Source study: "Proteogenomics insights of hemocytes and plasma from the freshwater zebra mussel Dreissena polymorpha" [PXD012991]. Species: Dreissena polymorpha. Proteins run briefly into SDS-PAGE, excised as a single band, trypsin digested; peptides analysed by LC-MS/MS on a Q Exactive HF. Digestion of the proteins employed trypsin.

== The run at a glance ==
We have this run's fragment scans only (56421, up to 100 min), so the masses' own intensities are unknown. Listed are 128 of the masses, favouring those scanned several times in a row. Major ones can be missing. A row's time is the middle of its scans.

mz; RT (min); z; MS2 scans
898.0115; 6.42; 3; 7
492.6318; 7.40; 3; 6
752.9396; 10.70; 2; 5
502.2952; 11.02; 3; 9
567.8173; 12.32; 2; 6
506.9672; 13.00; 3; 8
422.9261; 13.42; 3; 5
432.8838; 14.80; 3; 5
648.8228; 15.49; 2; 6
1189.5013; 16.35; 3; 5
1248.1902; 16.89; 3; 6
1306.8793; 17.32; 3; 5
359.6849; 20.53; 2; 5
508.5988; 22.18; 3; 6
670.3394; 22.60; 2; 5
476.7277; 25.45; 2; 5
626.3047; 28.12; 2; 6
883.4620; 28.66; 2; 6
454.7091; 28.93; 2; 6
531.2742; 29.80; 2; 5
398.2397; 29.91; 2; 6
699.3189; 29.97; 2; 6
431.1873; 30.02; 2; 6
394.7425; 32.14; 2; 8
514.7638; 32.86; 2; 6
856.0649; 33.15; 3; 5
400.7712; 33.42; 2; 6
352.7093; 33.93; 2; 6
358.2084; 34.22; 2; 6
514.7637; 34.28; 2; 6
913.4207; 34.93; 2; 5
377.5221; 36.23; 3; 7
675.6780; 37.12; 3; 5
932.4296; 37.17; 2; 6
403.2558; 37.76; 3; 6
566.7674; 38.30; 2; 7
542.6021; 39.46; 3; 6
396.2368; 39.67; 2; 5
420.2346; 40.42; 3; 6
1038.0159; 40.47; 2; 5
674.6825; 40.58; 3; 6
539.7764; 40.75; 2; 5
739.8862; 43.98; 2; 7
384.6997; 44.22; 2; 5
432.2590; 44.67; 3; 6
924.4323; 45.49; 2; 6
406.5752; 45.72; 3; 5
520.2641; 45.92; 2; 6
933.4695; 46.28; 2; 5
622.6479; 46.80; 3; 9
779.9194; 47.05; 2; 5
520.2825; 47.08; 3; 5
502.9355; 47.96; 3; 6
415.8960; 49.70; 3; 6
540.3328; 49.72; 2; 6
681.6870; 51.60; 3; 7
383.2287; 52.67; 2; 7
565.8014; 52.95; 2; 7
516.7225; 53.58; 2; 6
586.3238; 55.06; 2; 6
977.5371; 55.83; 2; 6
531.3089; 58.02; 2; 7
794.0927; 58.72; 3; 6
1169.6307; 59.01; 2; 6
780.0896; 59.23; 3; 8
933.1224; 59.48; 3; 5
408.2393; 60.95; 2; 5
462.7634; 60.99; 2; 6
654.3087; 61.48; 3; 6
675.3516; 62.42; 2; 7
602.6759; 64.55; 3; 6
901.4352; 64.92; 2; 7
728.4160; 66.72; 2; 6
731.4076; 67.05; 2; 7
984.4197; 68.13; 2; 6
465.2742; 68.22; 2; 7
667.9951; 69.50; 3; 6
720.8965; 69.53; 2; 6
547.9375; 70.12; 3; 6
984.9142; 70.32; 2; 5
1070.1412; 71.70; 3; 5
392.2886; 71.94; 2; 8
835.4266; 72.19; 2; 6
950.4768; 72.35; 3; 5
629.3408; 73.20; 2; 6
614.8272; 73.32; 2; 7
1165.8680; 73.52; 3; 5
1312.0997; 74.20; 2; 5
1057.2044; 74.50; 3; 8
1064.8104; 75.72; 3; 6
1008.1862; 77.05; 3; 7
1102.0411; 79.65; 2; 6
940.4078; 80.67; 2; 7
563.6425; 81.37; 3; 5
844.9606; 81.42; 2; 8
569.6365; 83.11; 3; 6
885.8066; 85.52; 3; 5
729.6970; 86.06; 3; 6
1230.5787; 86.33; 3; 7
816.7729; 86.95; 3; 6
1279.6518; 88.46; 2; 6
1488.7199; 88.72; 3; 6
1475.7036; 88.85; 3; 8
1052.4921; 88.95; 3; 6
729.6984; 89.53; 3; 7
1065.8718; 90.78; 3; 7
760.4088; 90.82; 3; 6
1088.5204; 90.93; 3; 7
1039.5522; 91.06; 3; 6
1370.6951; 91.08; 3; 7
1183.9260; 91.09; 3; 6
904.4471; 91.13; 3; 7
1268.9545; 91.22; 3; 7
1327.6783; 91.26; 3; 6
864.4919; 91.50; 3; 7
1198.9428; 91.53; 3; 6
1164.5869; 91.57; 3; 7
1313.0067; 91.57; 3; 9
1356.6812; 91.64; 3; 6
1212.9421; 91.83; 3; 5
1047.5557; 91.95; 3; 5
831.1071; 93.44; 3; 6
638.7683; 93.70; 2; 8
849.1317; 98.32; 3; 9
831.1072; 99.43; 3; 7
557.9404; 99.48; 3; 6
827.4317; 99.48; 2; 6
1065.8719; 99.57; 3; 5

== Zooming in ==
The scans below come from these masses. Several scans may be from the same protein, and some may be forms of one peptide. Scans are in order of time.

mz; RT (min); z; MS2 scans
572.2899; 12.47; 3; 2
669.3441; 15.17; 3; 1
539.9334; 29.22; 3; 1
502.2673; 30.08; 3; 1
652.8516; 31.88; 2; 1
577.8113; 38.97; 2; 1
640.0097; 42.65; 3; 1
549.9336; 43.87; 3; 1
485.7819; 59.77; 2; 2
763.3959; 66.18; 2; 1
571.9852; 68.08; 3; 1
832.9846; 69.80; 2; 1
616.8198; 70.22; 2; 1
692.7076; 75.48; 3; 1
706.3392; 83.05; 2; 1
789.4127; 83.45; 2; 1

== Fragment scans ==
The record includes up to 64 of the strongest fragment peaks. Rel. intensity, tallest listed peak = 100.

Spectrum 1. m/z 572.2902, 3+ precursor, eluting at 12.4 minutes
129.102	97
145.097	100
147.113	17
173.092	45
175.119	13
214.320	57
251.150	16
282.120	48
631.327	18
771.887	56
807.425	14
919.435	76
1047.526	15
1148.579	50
Rank 1: TASGHLTKPMRDESGK
Assignment confidence: fairly confident, 90%
Fragment annotation:
* 129.102 = y1-H2O
* 145.097 = a2
* 147.113 = y1
* 173.092 = b2
* 251.150 = internal-HL
* 282.120 = internal-SGH
* 631.327 = y11++
* 771.887 = y14++
* 919.435 = y8
* 1047.526 = y9
* 1148.579 = y10

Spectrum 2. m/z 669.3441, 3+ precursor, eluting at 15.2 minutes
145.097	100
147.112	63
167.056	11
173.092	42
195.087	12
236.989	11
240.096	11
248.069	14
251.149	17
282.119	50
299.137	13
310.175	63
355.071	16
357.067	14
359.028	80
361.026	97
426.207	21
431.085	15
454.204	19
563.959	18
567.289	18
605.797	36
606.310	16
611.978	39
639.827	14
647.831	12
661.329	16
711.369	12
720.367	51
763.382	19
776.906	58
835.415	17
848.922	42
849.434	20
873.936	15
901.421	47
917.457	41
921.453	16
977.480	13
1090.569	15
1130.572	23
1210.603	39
Compared with scan 1, the neutral mass is about 291.16 Da heavier. The peaks in common include scan 1's b2 and y1. Moved by the same mass, divided by the ion's charge: scan 1's y11++ to 776.906 (y13++ here), y14++ to 917.457 (y16++ here).
Rank 1: TASGHLTKPMRDESGKYK
Assignment confidence: fairly confident, 90%
Fragment annotation:
* 145.097 = a2
* 147.112 = y1
* 173.092 = b2
* 195.087 = internal-GH
* 251.149 = internal-HL
* 282.119 = internal-SGH
* 299.137 = b4-H2O
* 310.175 = y2
* 426.207 = a5
* 454.204 = b5
* 567.289 = b6
* 605.797 = y10++
* 611.978 = y16+++
* 661.329 = y11-NH3++
* 711.369 = y6
* 720.367 = y12++
* 776.906 = y13++
* 848.922 = b16++
* 917.457 = y16++
* 921.453 = b17-H2O++

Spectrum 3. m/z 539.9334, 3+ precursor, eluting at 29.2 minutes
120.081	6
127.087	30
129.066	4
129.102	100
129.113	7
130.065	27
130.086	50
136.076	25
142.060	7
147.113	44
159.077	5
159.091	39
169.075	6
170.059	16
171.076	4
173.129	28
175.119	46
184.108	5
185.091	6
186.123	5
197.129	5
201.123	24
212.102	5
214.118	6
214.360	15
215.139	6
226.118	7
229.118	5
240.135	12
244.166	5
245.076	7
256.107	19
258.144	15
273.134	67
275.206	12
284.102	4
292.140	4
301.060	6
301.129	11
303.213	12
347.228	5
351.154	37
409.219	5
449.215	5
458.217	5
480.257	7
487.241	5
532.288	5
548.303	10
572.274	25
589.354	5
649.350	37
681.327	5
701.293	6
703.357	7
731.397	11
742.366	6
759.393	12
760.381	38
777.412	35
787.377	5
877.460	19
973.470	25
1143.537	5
Rank 1: HYREDITLDEAQK
Assignment confidence: confident, 99%
Fragment annotation:
* 129.102 = y1-H2O
* 129.113 = immonium R
* 130.086 = y1-NH3
* 136.076 = immonium Y
* 142.060 = b2-H2O++
* 147.113 = y1
* 229.118 = b3++
* 258.144 = y2-NH3
* 273.134 = a2
* 301.129 = b2
* 351.154 = b5++
* 449.215 = b7-H2O++
* 458.217 = b7++
* 572.274 = b9++
* 701.293 = b5
* 703.357 = y6
* 787.377 = y7-NH3
* 1143.537 = b9

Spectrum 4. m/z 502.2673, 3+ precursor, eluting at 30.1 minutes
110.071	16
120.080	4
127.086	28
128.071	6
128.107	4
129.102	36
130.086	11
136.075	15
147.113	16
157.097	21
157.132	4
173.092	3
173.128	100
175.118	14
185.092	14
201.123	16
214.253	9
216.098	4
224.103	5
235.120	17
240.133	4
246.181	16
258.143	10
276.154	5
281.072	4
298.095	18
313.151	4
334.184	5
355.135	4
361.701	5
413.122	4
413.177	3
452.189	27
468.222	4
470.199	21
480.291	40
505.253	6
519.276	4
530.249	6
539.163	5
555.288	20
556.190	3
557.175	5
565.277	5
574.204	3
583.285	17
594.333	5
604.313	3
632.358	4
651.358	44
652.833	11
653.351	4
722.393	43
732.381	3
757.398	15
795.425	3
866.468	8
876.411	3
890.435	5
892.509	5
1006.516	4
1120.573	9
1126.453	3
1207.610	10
Rank 1: SLPSGGGGGLAGNPHVK
Assignment confidence: confident, 99%
Fragment annotation:
* 110.071 = immonium H
* 129.102 = y1-H2O
* 130.086 = y1-NH3
* 147.113 = y1
* 157.097 = internal-PS-CO
* 173.128 = a2
* 185.092 = internal-PS
* 201.123 = b2
* 235.120 = internal-PH
* 246.181 = y2
* 334.184 = internal-PHV
* 361.701 = y7++
* 413.177 = internal-PSGGGG
* 480.291 = y4
* 594.333 = y5
* 604.313 = y14++
* 651.358 = y6
* 652.833 = y15++
* 722.393 = y7
* 892.509 = y9
* 1120.573 = y13
* 1207.610 = y14

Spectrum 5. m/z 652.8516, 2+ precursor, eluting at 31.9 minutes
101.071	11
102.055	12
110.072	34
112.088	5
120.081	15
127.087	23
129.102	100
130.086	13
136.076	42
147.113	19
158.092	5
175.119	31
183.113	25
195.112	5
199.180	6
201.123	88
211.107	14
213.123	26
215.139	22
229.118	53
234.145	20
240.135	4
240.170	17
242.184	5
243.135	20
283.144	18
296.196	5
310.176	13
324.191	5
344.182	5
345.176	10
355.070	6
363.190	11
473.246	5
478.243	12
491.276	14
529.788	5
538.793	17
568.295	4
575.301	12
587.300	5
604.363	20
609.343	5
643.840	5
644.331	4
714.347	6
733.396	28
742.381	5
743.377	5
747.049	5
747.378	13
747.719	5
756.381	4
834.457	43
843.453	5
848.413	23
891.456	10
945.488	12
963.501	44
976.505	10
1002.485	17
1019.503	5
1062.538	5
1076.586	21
Rank 1: EVIETELKESK
Assignment confidence: confident, 99%
Fragment annotation:
* 102.055 = a1
* 129.102 = y1-H2O
* 130.086 = y1-NH3
* 147.113 = y1
* 201.123 = a2
* 211.107 = b2-H2O
* 215.139 = internal-IE-CO
* 229.118 = b2
* 234.145 = y2
* 242.184 = internal-LK
* 243.135 = internal-IE
* 324.191 = b3-H2O
* 344.182 = internal-IET
* 345.176 = y3-H2O
* 363.190 = y3
* 473.246 = y8-H2O++
* 529.788 = y9-H2O++
* 538.793 = y9++
* 604.363 = y5
* 643.840 = precursor-H2O++
* 644.331 = precursor-NH3++
* 834.457 = y7
* 945.488 = y8-H2O
* 963.501 = y8
* 1076.586 = y9

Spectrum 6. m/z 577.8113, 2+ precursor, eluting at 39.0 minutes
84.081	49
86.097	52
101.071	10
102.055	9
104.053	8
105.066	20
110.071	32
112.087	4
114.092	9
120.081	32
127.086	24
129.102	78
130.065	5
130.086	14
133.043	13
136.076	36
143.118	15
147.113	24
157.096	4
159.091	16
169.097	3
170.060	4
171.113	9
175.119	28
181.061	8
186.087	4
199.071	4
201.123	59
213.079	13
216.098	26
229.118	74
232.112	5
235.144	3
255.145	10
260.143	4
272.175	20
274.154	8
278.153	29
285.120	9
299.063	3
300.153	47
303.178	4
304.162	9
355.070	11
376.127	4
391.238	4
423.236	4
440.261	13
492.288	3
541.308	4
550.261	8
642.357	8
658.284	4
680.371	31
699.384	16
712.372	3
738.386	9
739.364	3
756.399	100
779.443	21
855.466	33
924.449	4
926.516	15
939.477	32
Rank 1: DLAVGGTTPAPR
Assignment confidence: confident, 99%
Fragment annotation:
* 86.097 = immonium L/I
* 112.087 = immonium R-NH3
* 129.102 = internal-VG-CO
* 143.118 = internal-AV-CO
* 157.096 = internal-VG
* 169.097 = internal-PA
* 171.113 = internal-AV
* 175.119 = y1
* 201.123 = a2
* 229.118 = b2
* 255.145 = y2-NH3
* 272.175 = y2
* 300.153 = b3
* 423.236 = y4-NH3
* 440.261 = y4
* 541.308 = y5
* 642.357 = y6
* 699.384 = y7
* 738.386 = y8-H2O
* 739.364 = y8-NH3
* 756.399 = y8
* 855.466 = y9
* 926.516 = y10
Probably co-isolated: SQC(+57.02)VSTVAFR, 2+, precursor 577.78. Ions: b2 216.098, b3 376.127, y6 680.371, y7 779.443, y8 939.477

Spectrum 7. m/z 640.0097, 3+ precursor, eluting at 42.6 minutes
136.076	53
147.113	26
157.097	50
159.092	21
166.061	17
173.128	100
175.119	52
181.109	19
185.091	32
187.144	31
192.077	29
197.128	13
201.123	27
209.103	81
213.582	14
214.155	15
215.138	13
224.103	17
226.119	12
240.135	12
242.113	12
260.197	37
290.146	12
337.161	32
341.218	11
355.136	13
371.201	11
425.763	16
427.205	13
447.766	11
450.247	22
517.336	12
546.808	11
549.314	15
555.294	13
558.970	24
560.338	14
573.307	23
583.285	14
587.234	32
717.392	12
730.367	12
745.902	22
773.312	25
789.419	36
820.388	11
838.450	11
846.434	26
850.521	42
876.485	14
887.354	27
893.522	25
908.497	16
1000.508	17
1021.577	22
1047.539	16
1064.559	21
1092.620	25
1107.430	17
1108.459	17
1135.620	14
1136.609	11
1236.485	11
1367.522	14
Rank 1: not identified

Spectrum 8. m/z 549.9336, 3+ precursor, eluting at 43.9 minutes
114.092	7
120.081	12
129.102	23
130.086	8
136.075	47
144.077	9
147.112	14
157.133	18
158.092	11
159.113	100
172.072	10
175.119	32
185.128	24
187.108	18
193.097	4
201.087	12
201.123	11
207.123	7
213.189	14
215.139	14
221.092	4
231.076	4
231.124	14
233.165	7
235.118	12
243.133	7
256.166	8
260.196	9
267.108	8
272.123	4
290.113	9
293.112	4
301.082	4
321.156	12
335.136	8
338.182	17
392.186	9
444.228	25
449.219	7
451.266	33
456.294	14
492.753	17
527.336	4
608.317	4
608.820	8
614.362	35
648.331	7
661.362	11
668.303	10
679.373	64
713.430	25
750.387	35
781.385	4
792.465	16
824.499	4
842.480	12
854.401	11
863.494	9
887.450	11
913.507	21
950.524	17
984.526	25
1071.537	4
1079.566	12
Rank 1: NGYELSPHAAANFTR
Assignment confidence: confident, 99%
Fragment annotation:
* 120.081 = immonium F
* 136.075 = immonium Y
* 144.077 = a2
* 158.092 = y1-NH3
* 172.072 = b2
* 175.119 = y1
* 335.136 = b3
* 444.228 = y8++
* 492.753 = y9++
* 608.317 = y5
* 648.331 = y12-H2O++
* 750.387 = y7
* 887.450 = y8
* 1071.537 = y10

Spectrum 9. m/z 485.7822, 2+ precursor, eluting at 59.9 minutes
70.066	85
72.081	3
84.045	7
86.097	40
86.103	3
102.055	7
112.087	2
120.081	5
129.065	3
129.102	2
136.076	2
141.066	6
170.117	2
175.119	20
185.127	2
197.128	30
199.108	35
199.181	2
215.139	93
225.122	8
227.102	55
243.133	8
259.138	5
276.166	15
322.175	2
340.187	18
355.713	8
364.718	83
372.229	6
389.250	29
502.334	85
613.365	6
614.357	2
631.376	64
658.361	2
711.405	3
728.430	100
Rank 1: ELPELLTR
Assignment confidence: confident, 99%
Fragment annotation:
* 70.066 = immonium P
* 84.045 = immonium E-H2O
* 86.097 = immonium L/I
* 102.055 = a1
* 112.087 = immonium R-NH3
* 175.119 = y1
* 199.108 = internal-PE-CO
* 215.139 = a2
* 225.122 = b2-H2O
* 227.102 = internal-PE
* 243.133 = b2
* 259.138 = y2-NH3
* 276.166 = y2
* 322.175 = b3-H2O
* 340.187 = b3
* 355.713 = y6-H2O++
* 364.718 = y6++
* 389.250 = y3
* 502.334 = y4
* 613.365 = y5-H2O
* 631.376 = y5
* 711.405 = y6-NH3
* 728.430 = y6

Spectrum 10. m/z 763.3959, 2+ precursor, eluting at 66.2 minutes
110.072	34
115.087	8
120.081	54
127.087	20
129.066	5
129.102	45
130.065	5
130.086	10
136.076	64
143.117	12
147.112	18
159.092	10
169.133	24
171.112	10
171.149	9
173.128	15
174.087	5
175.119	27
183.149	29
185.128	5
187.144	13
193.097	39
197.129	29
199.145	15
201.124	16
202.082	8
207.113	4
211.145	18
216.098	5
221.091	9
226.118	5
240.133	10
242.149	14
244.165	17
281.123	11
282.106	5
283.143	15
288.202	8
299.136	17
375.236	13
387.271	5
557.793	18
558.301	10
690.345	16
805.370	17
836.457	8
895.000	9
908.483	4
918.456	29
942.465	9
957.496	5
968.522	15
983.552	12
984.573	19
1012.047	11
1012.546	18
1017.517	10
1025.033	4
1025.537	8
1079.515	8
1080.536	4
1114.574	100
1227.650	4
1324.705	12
Rank 1: NSPLPVIDEADISR
Assignment confidence: confident, 99%
Fragment annotation:
* 174.087 = a2
* 175.119 = y1
* 202.082 = b2
* 281.123 = b3-H2O
* 282.106 = b3-NH3
* 299.136 = b3
* 375.236 = y3
* 557.793 = y10++
* 690.345 = y6
* 805.370 = y7
* 836.457 = b8
* 918.456 = y8
* 1017.517 = y9
* 1114.574 = y10
* 1227.650 = y11
* 1324.705 = y12

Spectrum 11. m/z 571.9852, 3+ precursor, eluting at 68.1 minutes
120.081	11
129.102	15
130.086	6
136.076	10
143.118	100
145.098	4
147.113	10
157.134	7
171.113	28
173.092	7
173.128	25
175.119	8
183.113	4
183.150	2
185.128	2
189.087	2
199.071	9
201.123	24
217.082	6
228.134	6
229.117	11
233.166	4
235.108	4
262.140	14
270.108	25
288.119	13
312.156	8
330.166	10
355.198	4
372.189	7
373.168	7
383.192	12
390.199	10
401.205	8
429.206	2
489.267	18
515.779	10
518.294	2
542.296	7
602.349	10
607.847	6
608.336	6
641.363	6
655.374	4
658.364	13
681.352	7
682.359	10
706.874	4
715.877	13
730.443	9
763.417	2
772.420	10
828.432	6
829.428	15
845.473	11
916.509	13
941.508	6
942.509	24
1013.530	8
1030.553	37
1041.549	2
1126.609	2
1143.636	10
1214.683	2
Rank 1: GILDTAINADKIVQDK
Assignment confidence: confident, 99%
Fragment annotation:
* 129.102 = y1-H2O
* 130.086 = y1-NH3
* 143.118 = a2
* 145.098 = internal-TA-CO
* 147.113 = y1
* 157.134 = internal-AI-CO
* 171.113 = b2
* 173.092 = internal-TA
* 185.128 = internal-AI
* 189.087 = internal-DT-CO
* 199.071 = internal-DT-H2O
* 201.123 = internal-LD-CO
* 217.082 = internal-DT
* 228.134 = internal-IN
* 229.117 = internal-LD
* 262.140 = y2
* 270.108 = internal-DTA-H2O
* 288.119 = internal-DTA
* 312.156 = internal-LDT-H2O
* 330.166 = internal-LDT
* 372.189 = y3-H2O
* 373.168 = y3-NH3
* 390.199 = y3
* 401.205 = internal-LDTA
* 429.206 = internal-NADK
* 489.267 = y4
* 515.779 = y9++
* 602.349 = y5
* 658.364 = y12++
* 706.874 = y13-H2O++
* 715.877 = y13++
* 730.443 = y6
* 763.417 = y14-H2O++
* 772.420 = y14++
* 845.473 = y7
* 916.509 = y8
* 1013.530 = y9-NH3
* 1030.553 = y9
* 1126.609 = y10-NH3
* 1143.636 = y10
* 1214.683 = y11

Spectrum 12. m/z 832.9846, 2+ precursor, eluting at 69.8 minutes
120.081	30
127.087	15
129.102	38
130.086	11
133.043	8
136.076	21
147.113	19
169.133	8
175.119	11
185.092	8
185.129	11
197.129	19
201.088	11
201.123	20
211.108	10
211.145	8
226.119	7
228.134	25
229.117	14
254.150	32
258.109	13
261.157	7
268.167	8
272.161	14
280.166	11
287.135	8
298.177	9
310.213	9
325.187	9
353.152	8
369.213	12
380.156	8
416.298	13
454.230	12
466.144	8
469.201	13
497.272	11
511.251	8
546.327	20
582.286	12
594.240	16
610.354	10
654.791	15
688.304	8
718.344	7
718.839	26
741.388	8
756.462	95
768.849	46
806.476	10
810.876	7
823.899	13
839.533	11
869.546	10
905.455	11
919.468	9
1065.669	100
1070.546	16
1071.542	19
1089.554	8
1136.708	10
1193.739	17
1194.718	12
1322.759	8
Rank 1: GTIAEGAPVIPISAQLK
Assignment confidence: confident, 99%
Fragment annotation:
* 129.102 = y1-H2O
* 130.086 = y1-NH3
* 147.113 = y1
* 226.119 = internal-GAP
* 254.150 = b3-H2O
* 258.109 = internal-AEG
* 268.167 = internal-APV
* 272.161 = b3
* 280.166 = internal-PIS-H2O
* 287.135 = internal-SAQ
* 298.177 = internal-PIS
* 310.213 = internal-PVI
* 325.187 = b4-H2O
* 369.213 = internal-PISA
* 454.230 = b5-H2O
* 497.272 = internal-PISAQ
* 511.251 = b6-H2O
* 546.327 = y5
* 582.286 = b7-H2O
* 610.354 = internal-PISAQL
* 756.462 = y7
* 869.546 = y8
* 1065.669 = y10
* 1136.708 = y11
* 1193.739 = y12
* 1322.759 = y13

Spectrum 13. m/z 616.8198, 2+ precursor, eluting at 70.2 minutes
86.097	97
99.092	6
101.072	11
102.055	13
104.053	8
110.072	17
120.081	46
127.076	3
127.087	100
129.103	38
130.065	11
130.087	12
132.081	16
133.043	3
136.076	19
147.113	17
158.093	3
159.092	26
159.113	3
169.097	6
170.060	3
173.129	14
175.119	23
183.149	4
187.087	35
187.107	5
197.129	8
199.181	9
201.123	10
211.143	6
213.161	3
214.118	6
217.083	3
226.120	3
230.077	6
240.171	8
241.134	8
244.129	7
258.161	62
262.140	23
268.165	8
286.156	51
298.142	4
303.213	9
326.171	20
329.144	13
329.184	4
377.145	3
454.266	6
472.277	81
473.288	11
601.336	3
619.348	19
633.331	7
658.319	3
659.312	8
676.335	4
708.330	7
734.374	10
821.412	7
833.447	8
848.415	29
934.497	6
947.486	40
Rank 1: VWVNDFPLDK
Assignment confidence: confident, 99%
Fragment annotation:
* 86.097 = immonium L/I
* 120.081 = immonium F
* 129.103 = y1-H2O
* 130.087 = y1-NH3
* 147.113 = y1
* 159.092 = immonium W
* 183.149 = internal-PL-CO
* 211.143 = internal-PL
* 214.118 = internal-VN
* 230.077 = internal-ND
* 244.129 = y2-H2O
* 258.161 = a2
* 262.140 = y2
* 286.156 = b2
* 326.171 = internal-PLD
* 329.144 = internal-VND
* 377.145 = internal-NDF
* 454.266 = y4-H2O
* 472.277 = y4
* 601.336 = y5-H2O
* 619.348 = y5
* 734.374 = y6
* 848.415 = y7
* 947.486 = y8

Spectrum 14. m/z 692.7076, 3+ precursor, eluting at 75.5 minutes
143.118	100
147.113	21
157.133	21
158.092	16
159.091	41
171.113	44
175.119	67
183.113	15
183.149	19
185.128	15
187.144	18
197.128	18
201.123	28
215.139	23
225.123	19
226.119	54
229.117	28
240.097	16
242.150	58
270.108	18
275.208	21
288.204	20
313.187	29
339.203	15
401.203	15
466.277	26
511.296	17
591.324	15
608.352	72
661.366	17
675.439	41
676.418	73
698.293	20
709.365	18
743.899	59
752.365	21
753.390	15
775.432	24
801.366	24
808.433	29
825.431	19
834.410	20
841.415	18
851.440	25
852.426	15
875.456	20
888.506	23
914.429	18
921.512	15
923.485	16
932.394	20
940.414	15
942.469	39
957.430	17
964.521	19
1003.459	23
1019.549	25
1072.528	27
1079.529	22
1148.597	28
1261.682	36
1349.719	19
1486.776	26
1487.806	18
Rank 1: unassigned

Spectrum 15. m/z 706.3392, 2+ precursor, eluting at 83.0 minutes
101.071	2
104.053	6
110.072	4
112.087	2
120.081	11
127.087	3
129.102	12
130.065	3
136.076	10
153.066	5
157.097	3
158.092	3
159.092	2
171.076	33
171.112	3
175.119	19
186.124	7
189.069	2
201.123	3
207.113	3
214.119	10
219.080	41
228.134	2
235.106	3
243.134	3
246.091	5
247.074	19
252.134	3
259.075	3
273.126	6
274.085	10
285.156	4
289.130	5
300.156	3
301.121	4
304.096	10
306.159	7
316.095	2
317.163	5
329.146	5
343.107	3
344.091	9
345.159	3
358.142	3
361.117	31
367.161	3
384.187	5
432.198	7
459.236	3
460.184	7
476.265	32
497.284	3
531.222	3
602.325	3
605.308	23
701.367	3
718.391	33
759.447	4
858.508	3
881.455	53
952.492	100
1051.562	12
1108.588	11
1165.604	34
Rank 1: DMGGVAYLEGLMR
Assignment confidence: confident, 99%
Fragment annotation:
* 104.053 = immonium M
* 112.087 = immonium R-NH3
* 129.102 = internal-GV-CO
* 136.076 = immonium Y
* 157.097 = internal-GV
* 158.092 = y1-NH3
* 171.112 = internal-VA
* 175.119 = y1
* 189.069 = internal-MG
* 207.113 = internal-AY-CO
* 214.119 = internal-GGV
* 219.080 = a2
* 228.134 = internal-GVA
* 235.106 = internal-AY
* 243.134 = internal-LE
* 246.091 = internal-MGG
* 247.074 = b2
* 285.156 = internal-GGVA
* 289.130 = y2-NH3
* 300.156 = internal-LEG
* 304.096 = b3
* 306.159 = y2
* 343.107 = b4-H2O
* 345.159 = internal-MGGV
* 361.117 = b4
* 459.236 = y4-NH3
* 460.184 = b5
* 476.265 = y4
* 531.222 = b6
* 605.308 = y5
* 701.367 = y6-NH3
* 718.391 = y6
* 881.455 = y7
* 952.492 = y8
* 1051.562 = y9
* 1108.588 = y10
* 1165.604 = y11

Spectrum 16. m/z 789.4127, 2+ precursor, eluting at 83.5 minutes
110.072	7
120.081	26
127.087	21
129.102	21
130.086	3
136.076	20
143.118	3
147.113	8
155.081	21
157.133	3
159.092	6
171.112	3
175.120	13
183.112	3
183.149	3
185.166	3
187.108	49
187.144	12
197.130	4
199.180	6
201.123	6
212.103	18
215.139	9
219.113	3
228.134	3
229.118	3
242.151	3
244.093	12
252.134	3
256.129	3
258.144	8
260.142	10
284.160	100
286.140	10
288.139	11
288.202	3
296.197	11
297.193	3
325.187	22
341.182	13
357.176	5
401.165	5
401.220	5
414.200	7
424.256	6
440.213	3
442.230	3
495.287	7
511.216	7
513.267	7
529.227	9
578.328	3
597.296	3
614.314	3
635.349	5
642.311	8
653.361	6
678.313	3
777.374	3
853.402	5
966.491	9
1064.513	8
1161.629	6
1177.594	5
Rank 1: DGIQDLPNIVATGPPA
Assignment confidence: confident, 99%
Fragment annotation:
* 187.108 = y2
* 252.134 = internal-GPP
* 256.129 = internal-TGP
* 258.144 = a3
* 284.160 = y3
* 286.140 = b3
* 325.187 = internal-LPN
* 341.182 = y4
* 357.176 = internal-IQD
* 414.200 = b4
* 424.256 = internal-PNIV
* 440.213 = internal-DLPN
* 442.230 = y5
* 511.216 = b5-H2O
* 513.267 = y6
* 529.227 = b5
* 614.314 = a6
* 642.311 = b6
* 853.402 = b8
* 966.491 = b9

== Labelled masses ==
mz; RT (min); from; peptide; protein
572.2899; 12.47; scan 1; TASGHLTKPMRDESGK; ALIX V-shaped domain-containing protein (A0A9D4HTJ0)
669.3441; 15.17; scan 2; TASGHLTKPMRDESGKYK; ALIX V-shaped domain-containing protein (A0A9D4HTJ0)
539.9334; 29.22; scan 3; HYREDITLDEAQK; Proteasome subunit beta (A0A9D4NQJ9)
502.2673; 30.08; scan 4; SLPSGGGGGLAGNPHVK; ALIX V-shaped domain-containing protein (A0A9D4HTJ0)
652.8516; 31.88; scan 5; EVIETELKESK; ALIX V-shaped domain-containing protein (A0A9D4HTJ0)
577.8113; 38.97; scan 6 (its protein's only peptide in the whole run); DLAVGGTTPAPR; Dynactin subunit 1 (A0A9D4LD31) (rests on one peptide)
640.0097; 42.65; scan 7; not assigned; -
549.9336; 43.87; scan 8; NGYELSPHAAANFTR; Proteasome subunit beta (A0A9D4NQJ9)
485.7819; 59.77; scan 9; ELPELLTR; ALIX V-shaped domain-containing protein (A0A9D4HTJ0)
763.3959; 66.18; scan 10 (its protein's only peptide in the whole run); NSPLPVIDEADISR; Phorbol-ester/DAG-type domain-containing protein (A0A9D4KKF4) (rests on one peptide)
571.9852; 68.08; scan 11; GILDTAINADKIVQDK; ALIX V-shaped domain-containing protein (A0A9D4HTJ0)
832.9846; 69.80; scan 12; GTIAEGAPVIPISAQLK; Tr-type G domain-containing protein (A0A9D4D0E9)
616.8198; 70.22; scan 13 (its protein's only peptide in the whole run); VWVNDFPLDK; Uncharacterized protein (A0A9D4CUC2) (rests on one peptide)
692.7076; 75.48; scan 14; not assigned; -
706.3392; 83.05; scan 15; DMGGVAYLEGLMR; ALIX V-shaped domain-containing protein (A0A9D4HTJ0)
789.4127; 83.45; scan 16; DGIQDLPNIVATGPPA; Proteasome subunit beta (A0A9D4NQJ9)

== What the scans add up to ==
- Scans 1, 2, 4, 5, 9, 11 and 15: 7 peptides of ALIX V-shaped domain-containing protein (DPMN_056792, A0A9D4HTJ0). These scans cover residues 89-109, 142-175, 196-212 and 229-239 of its 336 residues.
- Scans 3, 8 and 16: 3 peptides of Proteasome subunit beta (DPMN_022449, A0A9D4NQJ9). These scans cover residues 71-85, 146-158 and 186-201 of its 201 residues.